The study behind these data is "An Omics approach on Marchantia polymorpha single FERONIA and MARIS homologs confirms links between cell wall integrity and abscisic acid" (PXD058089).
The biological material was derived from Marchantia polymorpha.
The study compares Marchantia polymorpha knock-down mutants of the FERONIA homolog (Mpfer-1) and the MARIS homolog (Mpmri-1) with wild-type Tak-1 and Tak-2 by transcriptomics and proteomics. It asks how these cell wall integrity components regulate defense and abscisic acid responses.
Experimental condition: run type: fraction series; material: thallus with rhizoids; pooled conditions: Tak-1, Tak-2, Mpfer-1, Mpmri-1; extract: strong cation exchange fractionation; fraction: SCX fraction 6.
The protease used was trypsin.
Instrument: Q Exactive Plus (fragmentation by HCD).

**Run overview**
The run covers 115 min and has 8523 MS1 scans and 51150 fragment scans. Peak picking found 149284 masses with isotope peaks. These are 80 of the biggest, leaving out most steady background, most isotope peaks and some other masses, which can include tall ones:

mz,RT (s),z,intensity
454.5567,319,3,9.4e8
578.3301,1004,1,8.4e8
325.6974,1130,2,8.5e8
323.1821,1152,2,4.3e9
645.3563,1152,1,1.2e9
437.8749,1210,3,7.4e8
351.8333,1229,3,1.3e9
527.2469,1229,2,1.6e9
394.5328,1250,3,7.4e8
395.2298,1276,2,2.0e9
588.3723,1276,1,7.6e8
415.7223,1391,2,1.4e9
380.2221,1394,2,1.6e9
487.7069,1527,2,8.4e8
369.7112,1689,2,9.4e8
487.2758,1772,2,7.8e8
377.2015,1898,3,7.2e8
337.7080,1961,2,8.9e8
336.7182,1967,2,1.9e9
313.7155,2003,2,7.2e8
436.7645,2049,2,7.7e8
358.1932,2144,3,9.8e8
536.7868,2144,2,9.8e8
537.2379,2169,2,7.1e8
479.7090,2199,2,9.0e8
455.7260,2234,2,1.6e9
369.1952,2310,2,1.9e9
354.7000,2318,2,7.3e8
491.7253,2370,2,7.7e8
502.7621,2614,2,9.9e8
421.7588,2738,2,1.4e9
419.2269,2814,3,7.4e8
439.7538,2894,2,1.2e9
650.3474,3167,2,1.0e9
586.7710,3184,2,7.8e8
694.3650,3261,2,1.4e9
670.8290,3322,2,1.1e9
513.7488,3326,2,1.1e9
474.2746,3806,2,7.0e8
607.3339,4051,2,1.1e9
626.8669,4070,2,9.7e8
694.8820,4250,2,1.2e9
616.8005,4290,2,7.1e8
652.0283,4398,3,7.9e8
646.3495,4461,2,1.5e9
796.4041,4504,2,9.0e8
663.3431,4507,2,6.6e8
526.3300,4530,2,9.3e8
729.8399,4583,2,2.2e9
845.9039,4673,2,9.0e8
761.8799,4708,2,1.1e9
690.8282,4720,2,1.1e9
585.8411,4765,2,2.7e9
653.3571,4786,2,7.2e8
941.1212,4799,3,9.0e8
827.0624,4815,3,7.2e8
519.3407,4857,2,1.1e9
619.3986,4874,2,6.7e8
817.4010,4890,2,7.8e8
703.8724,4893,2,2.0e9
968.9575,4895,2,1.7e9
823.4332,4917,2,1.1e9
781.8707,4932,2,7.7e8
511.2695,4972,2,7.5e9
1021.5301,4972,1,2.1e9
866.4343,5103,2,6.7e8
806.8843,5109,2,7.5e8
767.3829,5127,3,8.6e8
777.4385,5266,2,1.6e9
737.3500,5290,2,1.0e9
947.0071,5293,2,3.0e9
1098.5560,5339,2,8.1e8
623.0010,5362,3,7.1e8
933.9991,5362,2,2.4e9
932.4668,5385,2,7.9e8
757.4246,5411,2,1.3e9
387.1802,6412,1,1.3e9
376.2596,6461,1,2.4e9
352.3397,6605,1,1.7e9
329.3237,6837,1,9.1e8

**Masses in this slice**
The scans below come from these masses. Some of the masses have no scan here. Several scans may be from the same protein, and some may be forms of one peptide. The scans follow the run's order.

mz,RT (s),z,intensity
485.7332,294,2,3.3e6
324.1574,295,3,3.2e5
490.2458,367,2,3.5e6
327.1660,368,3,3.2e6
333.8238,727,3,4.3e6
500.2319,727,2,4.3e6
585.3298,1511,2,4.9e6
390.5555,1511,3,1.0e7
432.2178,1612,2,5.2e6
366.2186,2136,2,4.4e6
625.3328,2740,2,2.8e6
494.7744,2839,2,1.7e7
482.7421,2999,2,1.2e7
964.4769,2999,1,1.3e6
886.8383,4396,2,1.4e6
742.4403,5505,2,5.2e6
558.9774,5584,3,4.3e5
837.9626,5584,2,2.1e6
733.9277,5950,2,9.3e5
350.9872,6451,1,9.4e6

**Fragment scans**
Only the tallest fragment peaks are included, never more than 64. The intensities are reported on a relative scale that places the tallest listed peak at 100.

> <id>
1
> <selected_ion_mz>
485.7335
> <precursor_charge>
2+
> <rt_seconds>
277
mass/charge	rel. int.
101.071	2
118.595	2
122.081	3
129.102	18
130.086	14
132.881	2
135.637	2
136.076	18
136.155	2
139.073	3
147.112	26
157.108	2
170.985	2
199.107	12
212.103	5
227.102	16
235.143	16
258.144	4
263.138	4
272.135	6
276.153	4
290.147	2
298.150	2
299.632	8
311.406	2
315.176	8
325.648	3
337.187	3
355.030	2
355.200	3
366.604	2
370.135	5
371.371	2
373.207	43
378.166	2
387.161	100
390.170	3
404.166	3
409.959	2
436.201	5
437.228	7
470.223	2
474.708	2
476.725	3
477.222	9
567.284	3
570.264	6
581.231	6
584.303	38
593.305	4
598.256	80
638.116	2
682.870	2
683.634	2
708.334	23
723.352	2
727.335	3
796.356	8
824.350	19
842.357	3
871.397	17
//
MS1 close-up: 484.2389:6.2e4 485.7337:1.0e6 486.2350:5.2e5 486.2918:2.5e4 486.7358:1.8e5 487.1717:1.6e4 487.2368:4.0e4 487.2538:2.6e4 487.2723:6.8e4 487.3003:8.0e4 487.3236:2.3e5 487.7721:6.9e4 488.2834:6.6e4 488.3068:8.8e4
Explained peaks:
147.112: y1 +K
276.153: y2 +E
373.207: y3 +P
584.303: y5 +PN
272.135: b2 +RD
387.161: b3 +D
598.256: b5 +PN
299.632: b5^2
824.350: b7 +PE
129.102: y1-H2O
130.086: y1-NH3
258.144: y2-H2O
355.200: y3-H2O
470.223: y4-NH3
370.135: b3-NH3
581.231: b5-NH3
404.166: b7-NH3^2
570.264: a5
796.356: a7
476.725: p-H2O^2
477.222: p-NH3^2
199.107: int(PE-CO)
212.103: int(PN)
227.102: int(PE)
Call: RDDPNPEK
Certainty: high, 99%
Protein: CHCH domain-containing protein (Mp_4g15020, A0AAF6BA23)
Probably co-isolated: VYDC(cam)TGKK, charge 2, m/z 485.74; its peaks: b2 263.138, b3 378.166, y5 593.305, y6 708.334, y7 871.397

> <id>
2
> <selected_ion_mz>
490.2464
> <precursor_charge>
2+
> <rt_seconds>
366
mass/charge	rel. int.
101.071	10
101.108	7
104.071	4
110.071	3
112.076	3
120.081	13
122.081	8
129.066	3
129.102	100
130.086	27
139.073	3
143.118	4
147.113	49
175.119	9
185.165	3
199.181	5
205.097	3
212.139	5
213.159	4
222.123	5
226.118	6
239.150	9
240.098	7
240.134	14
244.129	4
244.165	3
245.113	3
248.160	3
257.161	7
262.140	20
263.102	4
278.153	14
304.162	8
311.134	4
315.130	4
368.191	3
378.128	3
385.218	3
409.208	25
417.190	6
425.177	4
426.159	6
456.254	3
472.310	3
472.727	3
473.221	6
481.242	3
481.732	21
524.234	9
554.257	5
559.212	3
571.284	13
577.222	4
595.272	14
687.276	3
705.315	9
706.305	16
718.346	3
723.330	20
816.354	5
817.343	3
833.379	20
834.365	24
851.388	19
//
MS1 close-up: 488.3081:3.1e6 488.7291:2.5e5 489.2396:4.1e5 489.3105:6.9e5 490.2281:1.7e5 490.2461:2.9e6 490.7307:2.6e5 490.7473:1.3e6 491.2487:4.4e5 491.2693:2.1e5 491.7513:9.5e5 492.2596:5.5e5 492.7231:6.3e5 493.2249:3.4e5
Explained peaks:
147.113: y1 +K
262.140: y2 +D
409.208: y3 +F
524.234: y4 +D
595.272: y5 +A
723.330: y6 +Q
851.388: y7 +Q
257.161: b2 +KQ
385.218: b3 +Q
456.254: b4 +A
571.284: b5 +D
718.346: b6 +F
833.379: b7 +D
417.190: b7^2
129.102: y1-H2O
130.086: y1-NH3
244.129: y2-H2O
245.113: y2-NH3
705.315: y6-H2O
706.305: y6-NH3
834.365: y7-NH3
239.150: b2-H2O
240.134: b2-NH3
368.191: b3-NH3
554.257: b5-NH3
816.354: b7-NH3
101.108: a1
481.242: p-H2O^2
481.732: p-NH3^2
263.102: int(DF)
315.130: int(QAD)
378.128: int(DFD)
101.071: Imm-Q
120.081: Imm-F
Call: KQQADFDK
Certainty: high, 99%
Protein: CHCH domain-containing protein (Mp_4g15020, A0AAF6BA23)

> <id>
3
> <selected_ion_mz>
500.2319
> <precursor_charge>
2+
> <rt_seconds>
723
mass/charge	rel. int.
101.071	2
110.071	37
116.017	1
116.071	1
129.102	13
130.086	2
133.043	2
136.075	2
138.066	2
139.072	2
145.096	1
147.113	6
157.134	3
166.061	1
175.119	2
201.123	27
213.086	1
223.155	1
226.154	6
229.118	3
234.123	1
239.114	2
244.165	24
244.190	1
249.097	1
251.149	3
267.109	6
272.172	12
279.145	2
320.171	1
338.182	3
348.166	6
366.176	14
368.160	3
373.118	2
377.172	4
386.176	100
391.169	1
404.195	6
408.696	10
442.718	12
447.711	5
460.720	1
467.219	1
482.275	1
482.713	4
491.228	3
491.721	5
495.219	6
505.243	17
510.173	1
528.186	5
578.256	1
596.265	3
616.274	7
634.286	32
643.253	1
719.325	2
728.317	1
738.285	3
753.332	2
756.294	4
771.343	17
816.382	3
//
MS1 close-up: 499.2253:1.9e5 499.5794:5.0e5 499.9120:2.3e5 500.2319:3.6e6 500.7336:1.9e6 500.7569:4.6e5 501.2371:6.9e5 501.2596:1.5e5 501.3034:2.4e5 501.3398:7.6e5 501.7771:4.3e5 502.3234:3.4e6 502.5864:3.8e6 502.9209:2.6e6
Explained peaks:
147.113: y1 +K
244.165: y2 +P
404.195: y3 +C(cam)
505.243: y4 +T
634.286: y5 +E
771.343: y6 +H
386.176: y6^2
442.718: y7^2 +L
229.118: b2 +DL
366.176: b3 +H
495.219: b4 +E
596.265: b5 +T
756.294: b6 +C(cam)
129.102: y1-H2O
130.086: y1-NH3
226.154: y2-H2O
616.274: y5-H2O
753.332: y6-H2O
377.172: y6-H2O^2
348.166: b3-H2O
578.256: b5-H2O
738.285: b6-H2O
201.123: a2
338.182: a3
491.228: p-H2O^2
491.721: p-NH3^2
223.155: int(LH-CO)
239.114: int(HE-CO)
249.097: int(HE-H2O)
251.149: int(LH)
267.109: int(HE)
528.186: int(HETC(cam))
110.071: Imm-H
133.043: Imm-C(cam)
Call: DLHETC(cam)PK
Certainty: high, 99%
Protein: CHCH domain-containing protein (Mp_4g15020, A0AAF6BA23)

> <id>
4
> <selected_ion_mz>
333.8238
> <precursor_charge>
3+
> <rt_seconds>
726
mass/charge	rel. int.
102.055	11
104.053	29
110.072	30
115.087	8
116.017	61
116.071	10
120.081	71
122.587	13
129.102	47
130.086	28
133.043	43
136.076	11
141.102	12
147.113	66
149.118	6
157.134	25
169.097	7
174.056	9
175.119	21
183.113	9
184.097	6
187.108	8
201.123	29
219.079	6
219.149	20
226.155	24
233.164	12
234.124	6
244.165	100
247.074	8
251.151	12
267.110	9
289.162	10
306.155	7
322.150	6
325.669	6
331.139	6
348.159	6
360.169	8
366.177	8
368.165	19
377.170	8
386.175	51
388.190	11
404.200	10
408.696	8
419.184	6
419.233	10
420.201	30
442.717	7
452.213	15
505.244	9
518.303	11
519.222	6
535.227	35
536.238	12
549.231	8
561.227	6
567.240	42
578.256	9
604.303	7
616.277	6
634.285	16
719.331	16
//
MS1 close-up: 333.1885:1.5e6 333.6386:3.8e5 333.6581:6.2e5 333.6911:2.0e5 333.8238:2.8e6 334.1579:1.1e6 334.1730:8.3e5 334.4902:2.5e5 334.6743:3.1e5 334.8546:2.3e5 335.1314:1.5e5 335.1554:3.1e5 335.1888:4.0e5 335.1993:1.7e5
Same neutral mass as scan 3, in a different charge state and at about the same time. The peaks in common include scan 3's b3, y1, y2, y3, y4, y5, y6^2 and y7^2.
Explained peaks:
147.113: y1 +K
244.165: y2 +P
122.587: y2^2
404.200: y3 +C(cam)
505.244: y4 +T
634.285: y5 +E
386.175: y6^2 +H
442.717: y7^2 +L
366.177: b3 +DLH
129.102: y1-H2O
130.086: y1-NH3
226.155: y2-H2O
616.277: y5-H2O
377.170: y6-H2O^2
578.256: b5-H2O
201.123: a2
102.055: Imm-E
110.072: Imm-H
133.043: Imm-C(cam)
Call: DLHETC(cam)PK
Certainty: high, 99%
Protein: CHCH domain-containing protein (Mp_4g15020, A0AAF6BA23)

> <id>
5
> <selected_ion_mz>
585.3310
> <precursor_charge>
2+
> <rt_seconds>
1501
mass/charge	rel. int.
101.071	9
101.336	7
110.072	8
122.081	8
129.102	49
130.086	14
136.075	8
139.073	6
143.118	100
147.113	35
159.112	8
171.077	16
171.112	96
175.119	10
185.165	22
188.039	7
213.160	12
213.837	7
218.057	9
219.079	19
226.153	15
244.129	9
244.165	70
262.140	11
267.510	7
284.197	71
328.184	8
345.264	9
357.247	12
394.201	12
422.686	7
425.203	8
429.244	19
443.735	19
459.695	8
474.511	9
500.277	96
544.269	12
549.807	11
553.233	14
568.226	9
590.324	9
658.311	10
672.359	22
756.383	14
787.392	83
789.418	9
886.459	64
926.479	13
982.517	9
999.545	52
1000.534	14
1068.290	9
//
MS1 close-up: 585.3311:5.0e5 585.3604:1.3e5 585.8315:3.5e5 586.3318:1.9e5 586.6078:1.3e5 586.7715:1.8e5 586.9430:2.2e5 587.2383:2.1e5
Explained peaks:
147.113: y1 +K
244.165: y2 +P
429.244: y4 +NA
544.269: y5 +D
672.359: y6 +K
787.392: y7 +D
394.201: y7^2
886.459: y8 +V
443.735: y8^2
999.545: y9 +L
500.277: y9^2
549.807: y10^2 +V
171.112: b2 +AV
284.197: b3 +L
129.102: y1-H2O
130.086: y1-NH3
226.153: y2-H2O
982.517: y9-NH3
143.118: a2
185.165: int(VL-CO)
213.160: int(VL)
244.129: int(DK)
328.184: int(LVD)
Call: AVLVDKDNAPK
Certainty: high, 99%
Protein: 3-hydroxyisobutyryl-CoA hydrolase (MARPO_0013s0174, A0A2R6XIT1)

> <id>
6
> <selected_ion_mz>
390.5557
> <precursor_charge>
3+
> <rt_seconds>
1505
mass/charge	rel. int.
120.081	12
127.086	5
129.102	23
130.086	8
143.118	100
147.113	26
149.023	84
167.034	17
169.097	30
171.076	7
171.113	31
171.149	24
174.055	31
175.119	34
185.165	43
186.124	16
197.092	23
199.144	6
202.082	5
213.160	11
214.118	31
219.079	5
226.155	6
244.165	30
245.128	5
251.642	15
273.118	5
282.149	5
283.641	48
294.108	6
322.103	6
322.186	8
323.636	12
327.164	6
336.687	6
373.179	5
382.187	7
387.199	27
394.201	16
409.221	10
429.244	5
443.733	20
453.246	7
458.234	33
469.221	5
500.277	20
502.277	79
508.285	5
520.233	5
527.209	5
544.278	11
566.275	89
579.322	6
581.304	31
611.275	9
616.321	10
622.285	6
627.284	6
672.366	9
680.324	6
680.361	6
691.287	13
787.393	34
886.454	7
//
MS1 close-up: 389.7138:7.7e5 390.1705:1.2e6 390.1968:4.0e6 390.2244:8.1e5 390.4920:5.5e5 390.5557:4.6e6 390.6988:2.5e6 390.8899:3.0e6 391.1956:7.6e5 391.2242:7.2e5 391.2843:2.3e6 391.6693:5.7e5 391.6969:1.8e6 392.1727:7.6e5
The same neutral mass as scan 5, at another charge and at about the same time. Shared peaks include scan 5's y2, y4, y6, y7, y7^2, y8, y8^2 and y9^2.
Explained peaks:
147.113: y1 +K
244.165: y2 +P
429.244: y4 +NA
672.366: y6 +KD
336.687: y6^2
787.393: y7 +D
394.201: y7^2
886.454: y8 +V
443.733: y8^2
500.277: y9^2 +L
171.113: b2 +AV
129.102: y1-H2O
130.086: y1-NH3
226.155: y2-H2O
143.118: a2
Call: AVLVDKDNAPK
Certainty: high, 99%
Protein: 3-hydroxyisobutyryl-CoA hydrolase (MARPO_0013s0174, A0A2R6XIT1)

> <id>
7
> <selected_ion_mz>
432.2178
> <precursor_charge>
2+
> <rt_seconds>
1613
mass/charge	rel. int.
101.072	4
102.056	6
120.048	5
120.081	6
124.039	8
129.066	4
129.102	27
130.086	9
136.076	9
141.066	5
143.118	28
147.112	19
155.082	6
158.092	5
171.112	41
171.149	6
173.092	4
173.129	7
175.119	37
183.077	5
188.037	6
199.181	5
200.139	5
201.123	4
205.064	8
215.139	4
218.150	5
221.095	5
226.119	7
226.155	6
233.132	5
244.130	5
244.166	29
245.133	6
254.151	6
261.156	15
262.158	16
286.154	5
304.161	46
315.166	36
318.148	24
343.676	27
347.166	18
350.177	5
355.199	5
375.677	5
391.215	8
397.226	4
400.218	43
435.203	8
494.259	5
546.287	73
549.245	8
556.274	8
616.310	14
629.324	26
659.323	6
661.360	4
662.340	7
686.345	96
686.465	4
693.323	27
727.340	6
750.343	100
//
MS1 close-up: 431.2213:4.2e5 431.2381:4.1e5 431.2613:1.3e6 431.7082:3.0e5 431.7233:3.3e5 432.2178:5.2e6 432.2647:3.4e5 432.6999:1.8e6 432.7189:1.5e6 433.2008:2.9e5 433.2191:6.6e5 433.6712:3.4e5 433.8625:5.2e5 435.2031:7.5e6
Explained peaks:
175.119: y1 +R
304.161: y2 +E
546.287: y4 +LE
693.323: y5 +M(ox)
347.166: y5^2
750.343: y6 +G
375.677: y6^2
171.112: b2 +LG
318.148: b3 +M(ox)
158.092: y1-NH3
286.154: y2-H2O
629.324: y5-CH4SO
315.166: y5-CH4SO^2
686.345: y6-CH4SO
343.676: y6-CH4SO^2
254.151: b3-CH4SO
143.118: a2
400.218: p-CH4SO^2
205.064: int(GM(ox))
102.056: Imm-E
Call: LGM(ox)LEER
Certainty: high, 99%
Protein: 3-hydroxyisobutyryl-CoA hydrolase (MARPO_0013s0174, A0A2R6XIT1)

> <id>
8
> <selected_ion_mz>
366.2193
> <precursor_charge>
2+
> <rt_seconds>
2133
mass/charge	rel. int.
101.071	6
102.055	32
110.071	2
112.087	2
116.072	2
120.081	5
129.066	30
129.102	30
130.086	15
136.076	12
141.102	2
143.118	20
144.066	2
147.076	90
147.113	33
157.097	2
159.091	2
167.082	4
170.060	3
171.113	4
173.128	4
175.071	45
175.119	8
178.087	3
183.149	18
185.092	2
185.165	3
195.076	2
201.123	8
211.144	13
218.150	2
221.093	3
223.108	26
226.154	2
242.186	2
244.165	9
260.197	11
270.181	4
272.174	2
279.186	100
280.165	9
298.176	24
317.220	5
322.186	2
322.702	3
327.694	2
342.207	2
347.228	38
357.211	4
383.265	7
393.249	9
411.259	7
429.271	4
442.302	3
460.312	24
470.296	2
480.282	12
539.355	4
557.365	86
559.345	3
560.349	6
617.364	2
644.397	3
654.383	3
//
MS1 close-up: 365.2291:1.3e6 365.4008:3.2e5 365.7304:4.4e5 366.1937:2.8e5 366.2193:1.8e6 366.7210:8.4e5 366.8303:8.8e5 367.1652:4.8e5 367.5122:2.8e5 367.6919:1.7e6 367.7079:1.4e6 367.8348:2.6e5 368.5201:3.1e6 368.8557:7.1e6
Explained peaks:
147.113: y1 +K
260.197: y2 +L
347.228: y3 +S
460.312: y4 +L
557.365: y5 +P
279.186: y5^2
644.397: y6 +S
322.702: y6^2
175.071: b2 +SS
129.102: y1-H2O
130.086: y1-NH3
242.186: y2-H2O
442.302: y4-H2O
539.355: y5-H2O
270.181: y5-H2O^2
147.076: a2
357.211: p-H2O^2
157.097: int(SP-CO)
167.082: int(SP-H2O)
173.128: int(LS-CO)
183.149: int(PL-CO)
185.092: int(SP)
201.123: int(LS)
211.144: int(PL)
280.165: int(SPL-H2O)
298.176: int(SPL)
411.259: int(PLSL)
Call: SSPLSLK
Certainty: high, 98%
Protein: 3-hydroxyisobutyryl-CoA hydrolase (MARPO_0013s0174, A0A2R6XIT1)

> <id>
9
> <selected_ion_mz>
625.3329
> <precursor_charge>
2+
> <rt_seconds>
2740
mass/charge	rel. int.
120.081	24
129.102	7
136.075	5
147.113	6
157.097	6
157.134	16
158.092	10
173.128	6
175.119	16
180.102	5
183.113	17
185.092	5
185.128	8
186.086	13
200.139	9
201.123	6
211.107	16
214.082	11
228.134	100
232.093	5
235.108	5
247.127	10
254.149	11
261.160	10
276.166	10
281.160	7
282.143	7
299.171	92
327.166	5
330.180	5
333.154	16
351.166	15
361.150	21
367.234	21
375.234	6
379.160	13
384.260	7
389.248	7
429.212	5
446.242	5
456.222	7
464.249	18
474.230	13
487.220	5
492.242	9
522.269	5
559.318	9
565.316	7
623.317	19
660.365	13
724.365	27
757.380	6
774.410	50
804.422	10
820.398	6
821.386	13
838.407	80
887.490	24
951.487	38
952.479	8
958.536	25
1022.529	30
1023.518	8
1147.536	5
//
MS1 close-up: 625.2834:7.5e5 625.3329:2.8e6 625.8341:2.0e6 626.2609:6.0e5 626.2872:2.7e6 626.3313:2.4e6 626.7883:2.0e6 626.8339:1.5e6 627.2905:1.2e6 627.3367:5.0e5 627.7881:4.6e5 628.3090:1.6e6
Explained peaks:
175.119: y1 +R
276.166: y2 +T
375.234: y3 +V
522.269: y4 +M(ox)
623.317: y5 +T
724.365: y6 +T
838.407: y7 +N
951.487: y8 +L
1022.529: y9 +A
228.134: b2 +LN
299.171: b3 +A
158.092: y1-NH3
559.318: y5-CH4SO
660.365: y6-CH4SO
774.410: y7-CH4SO
820.398: y7-H2O
821.386: y7-NH3
887.490: y8-CH4SO
958.536: y9-CH4SO
211.107: b2-NH3
281.160: b3-H2O
282.143: b3-NH3
200.139: a2
157.134: int(AL-CO)
173.128: int(VT-CO)
183.113: int(VT-H2O)
185.128: int(AL)
186.086: int(NA)
201.123: int(VT)
Call: LNALNTTM(ox)VTR
Certainty: high, 99%
Protein: 3-hydroxyisobutyryl-CoA hydrolase (MARPO_0013s0174, A0A2R6XIT1)

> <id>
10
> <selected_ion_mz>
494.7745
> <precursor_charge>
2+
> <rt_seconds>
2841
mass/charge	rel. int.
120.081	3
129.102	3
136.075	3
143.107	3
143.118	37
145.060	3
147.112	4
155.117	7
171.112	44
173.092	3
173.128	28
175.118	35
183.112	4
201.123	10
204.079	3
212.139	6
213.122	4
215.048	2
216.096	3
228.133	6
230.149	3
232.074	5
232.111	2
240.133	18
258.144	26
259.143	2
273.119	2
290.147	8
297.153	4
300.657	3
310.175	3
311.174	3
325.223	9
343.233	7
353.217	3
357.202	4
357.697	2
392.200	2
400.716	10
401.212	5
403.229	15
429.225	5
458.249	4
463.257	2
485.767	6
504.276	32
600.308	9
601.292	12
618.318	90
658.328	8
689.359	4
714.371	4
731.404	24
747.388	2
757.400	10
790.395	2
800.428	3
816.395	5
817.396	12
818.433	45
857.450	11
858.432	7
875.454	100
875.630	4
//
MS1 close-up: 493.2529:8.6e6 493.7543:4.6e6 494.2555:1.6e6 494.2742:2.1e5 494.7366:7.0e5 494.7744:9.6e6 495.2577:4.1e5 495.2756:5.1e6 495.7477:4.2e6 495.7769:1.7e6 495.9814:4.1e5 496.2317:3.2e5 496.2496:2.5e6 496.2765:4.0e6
Explained peaks:
175.118: y1 +R
290.147: y2 +D
403.229: y3 +L
504.276: y4 +T
618.318: y5 +N
731.404: y6 +L
818.433: y7 +S
875.454: y8 +G
171.112: b2 +LG
258.144: b3 +S
273.119: y2-NH3
600.308: y5-H2O
601.292: y5-NH3
300.657: y5-H2O^2
714.371: y6-NH3
357.202: y6-H2O^2
800.428: y7-H2O
400.716: y7-H2O^2
857.450: y8-H2O
858.432: y8-NH3
429.225: y8-H2O^2
240.133: b3-H2O
353.217: b4-H2O
143.118: a2
230.149: a3
485.767: p-H2O^2
145.060: int(GS)
173.128: int(SL-CO)
183.112: int(SL-H2O)
201.123: int(SL)
216.096: int(NT)
228.133: int(LN)
Call: LGSLNTLDR
Certainty: high, 99%
Protein: 3-hydroxyisobutyryl-CoA hydrolase (MARPO_0013s0174, A0A2R6XIT1)

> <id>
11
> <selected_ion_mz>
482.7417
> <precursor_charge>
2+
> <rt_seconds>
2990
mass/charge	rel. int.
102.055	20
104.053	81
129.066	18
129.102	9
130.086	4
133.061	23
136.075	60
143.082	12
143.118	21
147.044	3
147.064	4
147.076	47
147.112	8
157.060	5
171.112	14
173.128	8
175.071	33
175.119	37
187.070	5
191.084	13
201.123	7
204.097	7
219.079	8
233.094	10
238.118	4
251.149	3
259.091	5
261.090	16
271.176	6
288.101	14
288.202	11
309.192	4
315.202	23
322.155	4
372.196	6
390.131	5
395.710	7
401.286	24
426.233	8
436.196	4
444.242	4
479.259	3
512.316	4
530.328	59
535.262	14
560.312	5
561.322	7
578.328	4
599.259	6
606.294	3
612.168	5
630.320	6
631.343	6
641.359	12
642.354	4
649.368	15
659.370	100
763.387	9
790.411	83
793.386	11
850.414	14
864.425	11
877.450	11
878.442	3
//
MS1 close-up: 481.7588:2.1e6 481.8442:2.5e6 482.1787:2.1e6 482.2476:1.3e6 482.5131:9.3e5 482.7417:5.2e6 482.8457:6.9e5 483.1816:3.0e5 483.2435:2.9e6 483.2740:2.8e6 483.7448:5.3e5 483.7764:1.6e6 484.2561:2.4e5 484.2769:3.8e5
Explained peaks:
175.119: y1 +R
288.202: y2 +I
401.286: y3 +I
530.328: y4 +E
659.370: y5 +E
790.411: y6 +M
395.710: y6^2
877.450: y7 +S
175.071: b2 +SS
271.176: y2-NH3
512.316: y4-H2O
641.359: y5-H2O
157.060: b2-H2O
288.101: b3-H2O
147.076: a2
191.084: int(SM-CO)
219.079: int(SM)
233.094: int(ME-CO)
259.091: int(EE)
261.090: int(ME)
390.131: int(MEE)
102.055: Imm-E
104.053: Imm-M
Call: SSMEEIIR
Certainty: high, 99%
Protein: 3-hydroxyisobutyryl-CoA hydrolase (MARPO_0013s0174, A0A2R6XIT1)
Probably co-isolated: VAYWEPAK, charge 2, m/z 482.25; its peaks: y1 147.112, b2 171.112, y3 315.202, y4 444.242, y5 630.320, y6 793.386, y7 864.425

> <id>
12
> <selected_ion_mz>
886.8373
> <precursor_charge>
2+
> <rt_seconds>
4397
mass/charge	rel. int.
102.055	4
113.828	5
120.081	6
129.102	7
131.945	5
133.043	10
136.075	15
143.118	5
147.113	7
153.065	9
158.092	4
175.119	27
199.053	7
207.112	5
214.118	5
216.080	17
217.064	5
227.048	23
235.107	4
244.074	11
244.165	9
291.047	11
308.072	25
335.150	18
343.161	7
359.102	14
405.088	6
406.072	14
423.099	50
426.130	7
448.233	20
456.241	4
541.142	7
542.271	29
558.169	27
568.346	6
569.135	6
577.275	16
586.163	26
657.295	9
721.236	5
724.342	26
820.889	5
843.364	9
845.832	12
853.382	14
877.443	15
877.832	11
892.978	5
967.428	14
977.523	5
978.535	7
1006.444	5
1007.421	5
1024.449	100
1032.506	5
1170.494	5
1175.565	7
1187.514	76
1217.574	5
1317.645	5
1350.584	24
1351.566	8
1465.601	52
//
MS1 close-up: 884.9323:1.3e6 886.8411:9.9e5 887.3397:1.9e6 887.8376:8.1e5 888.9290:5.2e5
Explained peaks:
175.119: y1 +R
335.150: y2 +C(cam)
448.233: y3 +L
577.275: y4 +E
724.342: y5 +F
853.382: y6 +E
967.428: y7 +N
1024.449: y8 +G
1187.514: y9 +Y
1350.584: y10 +Y
1465.601: y11 +D
308.072: b2 +C(cam)M(ox)
423.099: b3 +D
586.163: b4 +Y
158.092: y1-NH3
1006.444: y8-H2O
1007.421: y8-NH3
1170.494: y9-NH3
244.074: b2-CH4SO
359.102: b3-CH4SO
405.088: b3-H2O
133.043: a1
558.169: a4
877.832: p-H2O^2
426.130: int(M(ox)DY)
102.055: Imm-E
120.081: Imm-F
136.075: Imm-Y
Call: C(cam)M(ox)DYYGNEFELC(cam)R
Certainty: high, 99%
Protein: CHCH domain-containing protein (Mp_4g15020, A0AAF6BA23)

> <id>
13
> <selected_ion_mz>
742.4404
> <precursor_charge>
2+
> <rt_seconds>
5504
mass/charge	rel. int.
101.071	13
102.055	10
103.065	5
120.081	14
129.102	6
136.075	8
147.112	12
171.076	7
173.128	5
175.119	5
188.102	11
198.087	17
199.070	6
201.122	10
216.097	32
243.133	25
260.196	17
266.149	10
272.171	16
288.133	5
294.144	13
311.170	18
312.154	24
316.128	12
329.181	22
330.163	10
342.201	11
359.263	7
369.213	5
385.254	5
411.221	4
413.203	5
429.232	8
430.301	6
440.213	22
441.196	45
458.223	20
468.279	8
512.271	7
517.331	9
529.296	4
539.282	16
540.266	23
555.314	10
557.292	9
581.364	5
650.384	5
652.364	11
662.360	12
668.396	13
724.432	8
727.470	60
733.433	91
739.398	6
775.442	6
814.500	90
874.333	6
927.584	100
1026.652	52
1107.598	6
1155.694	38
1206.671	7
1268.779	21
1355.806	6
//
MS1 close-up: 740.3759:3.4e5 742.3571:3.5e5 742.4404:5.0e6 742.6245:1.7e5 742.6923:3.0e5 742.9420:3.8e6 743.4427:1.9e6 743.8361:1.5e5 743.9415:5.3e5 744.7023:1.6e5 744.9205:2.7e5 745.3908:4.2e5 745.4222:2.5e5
Explained peaks:
147.112: y1 +K
260.196: y2 +L
359.263: y3 +V
430.301: y4 +A
517.331: y5 +S
727.470: y7 +PL
814.500: y8 +S
927.584: y9 +L
1026.652: y10 +V
1155.694: y11 +E
1268.779: y12 +L
1355.806: y13 +S
216.097: b2 +QS
329.181: b3 +L
458.223: b4 +E
557.292: b5 +V
129.102: y1-H2O
198.087: b2-H2O
199.070: b2-NH3
311.170: b3-H2O
312.154: b3-NH3
440.213: b4-H2O
441.196: b4-NH3
539.282: b5-H2O
540.266: b5-NH3
652.364: b6-H2O
739.398: b7-H2O
1107.598: b11-H2O
1206.671: b12-H2O
101.071: a1
188.102: a2
529.296: a5
733.433: p-H2O^2
173.128: int(SL-CO)
201.122: int(SL)
243.133: int(LE)
330.163: int(SLE)
342.201: int(LEV)
369.213: int(PLSA)
429.232: int(SLEV)
468.279: int(PLSAV)
581.364: int(PLSAVL)
102.055: Imm-E
Call: QSLEVLSPLSAVLK
Certainty: high, 99%
Protein: Uncharacterized protein (AXG93_3022s1080, A0A176VDD6)

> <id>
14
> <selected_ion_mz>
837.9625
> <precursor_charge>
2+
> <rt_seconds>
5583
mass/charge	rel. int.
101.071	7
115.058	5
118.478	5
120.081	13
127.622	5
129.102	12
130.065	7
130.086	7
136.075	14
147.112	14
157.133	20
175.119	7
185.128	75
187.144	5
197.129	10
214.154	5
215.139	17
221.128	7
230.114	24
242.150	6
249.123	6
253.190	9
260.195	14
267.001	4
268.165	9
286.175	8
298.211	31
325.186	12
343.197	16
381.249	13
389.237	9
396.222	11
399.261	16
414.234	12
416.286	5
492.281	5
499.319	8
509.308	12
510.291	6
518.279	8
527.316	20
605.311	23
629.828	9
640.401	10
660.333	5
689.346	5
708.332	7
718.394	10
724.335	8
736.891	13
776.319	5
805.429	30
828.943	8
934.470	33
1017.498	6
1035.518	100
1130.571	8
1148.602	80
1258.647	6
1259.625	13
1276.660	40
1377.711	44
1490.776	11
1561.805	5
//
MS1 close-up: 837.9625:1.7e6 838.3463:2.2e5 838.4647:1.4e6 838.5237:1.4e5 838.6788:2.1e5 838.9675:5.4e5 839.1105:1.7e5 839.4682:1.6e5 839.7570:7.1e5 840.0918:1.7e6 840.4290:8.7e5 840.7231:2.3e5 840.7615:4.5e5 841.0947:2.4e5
Explained peaks:
147.112: y1 +K
260.195: y2 +L
389.237: y3 +E
518.279: y4 +E
605.311: y5 +S
718.394: y6 +L
805.429: y7 +S
934.470: y8 +E
1035.518: y9 +T
1148.602: y10 +L
1276.660: y11 +Q
1377.711: y12 +T
1490.776: y13 +L
185.128: b2 +IA
298.211: b3 +L
399.261: b4 +T
527.316: b5 +Q
640.401: b6 +L
129.102: y1-H2O
130.086: y1-NH3
1017.498: y9-H2O
1258.647: y11-H2O
1259.625: y11-NH3
629.828: y11-H2O^2
736.891: y13-H2O^2
381.249: b4-H2O
509.308: b5-H2O
510.291: b5-NH3
157.133: a2
499.319: a5
828.943: p-H2O^2
187.144: int(LT-CO)
197.129: int(LT-H2O)
214.154: int(QL-CO)
215.139: int(LT)
230.114: int(TQ)
242.150: int(QL)
268.165: int(ALT-H2O)
286.175: int(ALT)
325.186: int(LTQ-H2O)
343.197: int(LTQ)
414.234: int(ALTQ)
101.071: Imm-Q
Call: IALTQLTESLSEELK
Certainty: high, 99%
Protein: Uncharacterized protein (AXG93_3022s1080, A0A176VDD6)

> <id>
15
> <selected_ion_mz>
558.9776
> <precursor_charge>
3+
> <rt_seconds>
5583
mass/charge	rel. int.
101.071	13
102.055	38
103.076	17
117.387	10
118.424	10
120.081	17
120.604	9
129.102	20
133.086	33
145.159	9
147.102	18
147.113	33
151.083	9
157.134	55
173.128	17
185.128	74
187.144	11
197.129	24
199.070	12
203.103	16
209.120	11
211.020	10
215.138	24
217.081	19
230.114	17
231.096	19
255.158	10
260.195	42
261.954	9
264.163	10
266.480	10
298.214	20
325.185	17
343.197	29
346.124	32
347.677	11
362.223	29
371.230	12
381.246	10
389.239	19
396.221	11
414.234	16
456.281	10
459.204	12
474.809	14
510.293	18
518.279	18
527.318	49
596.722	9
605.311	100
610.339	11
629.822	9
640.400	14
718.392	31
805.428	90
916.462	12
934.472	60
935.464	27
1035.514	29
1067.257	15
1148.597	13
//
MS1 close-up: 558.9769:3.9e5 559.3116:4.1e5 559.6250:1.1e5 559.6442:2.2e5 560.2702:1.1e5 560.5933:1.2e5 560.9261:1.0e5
The same neutral mass as scan 14, at another charge and at about the same time. Shared peaks include scan 14's y3, y4, y5, y6, y7, y8, y9 and y10.
Explained peaks:
147.113: y1 +K
260.195: y2 +L
389.239: y3 +E
518.279: y4 +E
605.311: y5 +S
718.392: y6 +L
805.428: y7 +S
934.472: y8 +E
1035.514: y9 +T
1148.597: y10 +L
185.128: b2 +IA
298.214: b3 +L
527.318: b5 +TQ
640.400: b6 +L
129.102: y1-H2O
371.230: y3-H2O
916.462: y8-H2O
629.822: y11-H2O^2
381.246: b4-H2O
510.293: b5-NH3
157.134: a2
187.144: int(LT-CO)
197.129: int(LT-H2O)
199.070: int(ES-H2O)
203.103: int(TE-CO)
215.138: int(LT)
217.081: int(ES)
230.114: int(TQ)
231.096: int(TE)
325.185: int(LTQ-H2O)
343.197: int(LTQ)
346.124: int(SEE)
414.234: int(ALTQ)
456.281: int(LTQL)
459.204: int(LSEE)
101.071: Imm-Q
102.055: Imm-E
Call: IALTQLTESLSEELK
Certainty: high, 99%
Protein: Uncharacterized protein (AXG93_3022s1080, A0A176VDD6)

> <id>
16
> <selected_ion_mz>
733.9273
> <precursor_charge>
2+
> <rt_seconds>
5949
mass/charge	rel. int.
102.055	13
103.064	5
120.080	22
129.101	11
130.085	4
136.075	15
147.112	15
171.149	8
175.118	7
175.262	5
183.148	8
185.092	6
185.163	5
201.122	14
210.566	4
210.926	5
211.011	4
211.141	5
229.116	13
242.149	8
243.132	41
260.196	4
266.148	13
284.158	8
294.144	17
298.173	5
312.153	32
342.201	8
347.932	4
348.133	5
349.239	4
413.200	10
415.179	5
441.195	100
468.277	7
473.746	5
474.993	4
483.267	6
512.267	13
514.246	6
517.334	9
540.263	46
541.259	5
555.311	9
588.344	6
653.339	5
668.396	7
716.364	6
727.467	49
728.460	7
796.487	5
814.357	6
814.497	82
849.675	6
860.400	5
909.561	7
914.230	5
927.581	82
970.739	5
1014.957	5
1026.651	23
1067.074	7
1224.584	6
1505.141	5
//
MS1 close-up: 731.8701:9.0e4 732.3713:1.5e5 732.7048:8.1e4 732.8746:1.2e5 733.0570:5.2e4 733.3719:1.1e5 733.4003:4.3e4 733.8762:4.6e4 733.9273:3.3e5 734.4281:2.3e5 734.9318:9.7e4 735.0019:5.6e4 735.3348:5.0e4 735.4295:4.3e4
Relative to scan 13, the neutral mass is about 17.03 Da lighter. The peaks in common include scan 13's y1, y2, y5, y7, y8, y9 and y10. Shifted by that mass: scan 13's b3 to 312.153, b4 to 441.195, b5 to 540.263.
Explained peaks:
147.112: y1 +K
260.196: y2 +L
517.334: y5 +SAV
727.467: y7 +PL
814.497: y8 +S
927.581: y9 +L
1026.651: y10 +V
312.153: b3 +(pyro)-QSL
441.195: b4 +E
540.263: b5 +V
653.339: b6 +L
129.101: y1-H2O
130.085: y1-NH3
796.487: y8-H2O
909.561: y9-H2O
294.144: b3-H2O
284.158: a3
413.200: a4
512.267: a5
183.148: int(PL-CO)
185.092: int(SP)
201.122: int(SL)
211.141: int(PL)
229.116: int(EV)
243.132: int(LE)
298.173: int(LSP)
342.201: int(LEV)
468.277: int(PLSAV)
102.055: Imm-E
Call: (pyro)-QSLEVLSPLSAVLK
Certainty: high, 99%
Protein: Uncharacterized protein (AXG93_3022s1080, A0A176VDD6)

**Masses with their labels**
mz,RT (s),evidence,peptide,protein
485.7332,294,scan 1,RDDPNPEK,CHCH domain-containing protein (A0AAF6BA23)
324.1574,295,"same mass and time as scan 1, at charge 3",RDDPNPEK,CHCH domain-containing protein (A0AAF6BA23)
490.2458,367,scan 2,KQQADFDK,CHCH domain-containing protein (A0AAF6BA23)
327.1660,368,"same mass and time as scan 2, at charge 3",KQQADFDK,CHCH domain-containing protein (A0AAF6BA23)
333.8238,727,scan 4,DLHETC(cam)PK,CHCH domain-containing protein (A0AAF6BA23)
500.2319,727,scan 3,DLHETC(cam)PK,CHCH domain-containing protein (A0AAF6BA23)
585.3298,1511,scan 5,AVLVDKDNAPK,3-hydroxyisobutyryl-CoA hydrolase (A0A2R6XIT1)
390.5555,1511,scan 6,AVLVDKDNAPK,3-hydroxyisobutyryl-CoA hydrolase (A0A2R6XIT1)
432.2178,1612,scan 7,LGM(ox)LEER,3-hydroxyisobutyryl-CoA hydrolase (A0A2R6XIT1)
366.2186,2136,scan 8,SSPLSLK,3-hydroxyisobutyryl-CoA hydrolase (A0A2R6XIT1)
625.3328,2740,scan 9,LNALNTTM(ox)VTR,3-hydroxyisobutyryl-CoA hydrolase (A0A2R6XIT1)
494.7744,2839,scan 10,LGSLNTLDR,3-hydroxyisobutyryl-CoA hydrolase (A0A2R6XIT1)
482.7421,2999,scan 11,SSMEEIIR,3-hydroxyisobutyryl-CoA hydrolase (A0A2R6XIT1)
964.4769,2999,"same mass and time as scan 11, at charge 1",SSMEEIIR,3-hydroxyisobutyryl-CoA hydrolase (A0A2R6XIT1)
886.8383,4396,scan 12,C(cam)M(ox)DYYGNEFELC(cam)R,CHCH domain-containing protein (A0AAF6BA23)
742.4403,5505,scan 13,QSLEVLSPLSAVLK,Uncharacterized protein (A0A176VDD6)
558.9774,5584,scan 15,IALTQLTESLSEELK,Uncharacterized protein (A0A176VDD6)
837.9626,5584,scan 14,IALTQLTESLSEELK,Uncharacterized protein (A0A176VDD6)
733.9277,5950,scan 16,(pyro)-QSLEVLSPLSAVLK,Uncharacterized protein (A0A176VDD6)
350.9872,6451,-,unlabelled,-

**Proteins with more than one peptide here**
- Scans 1, 2, 3, 4 and 12: 4 peptides of CHCH domain-containing protein (Mp_4g15020, A0AAF6BA23). These scans cover residues 40-47, 65-72 and 80-100 of its 104 residues.
- Scans 5, 6, 7, 8, 9, 10 and 11: 6 peptides of 3-hydroxyisobutyryl-CoA hydrolase (MARPO_0013s0174, A0A2R6XIT1). These scans cover residues 74-84, 239-254, 289-296, 319-325 and 368-378 of its 426 residues.
- Scans 13, 14, 15 and 16: 2 peptides of Uncharacterized protein (AXG93_3022s1080, A0A176VDD6). These scans cover residues 233-247 and 307-320 of its 358 residues.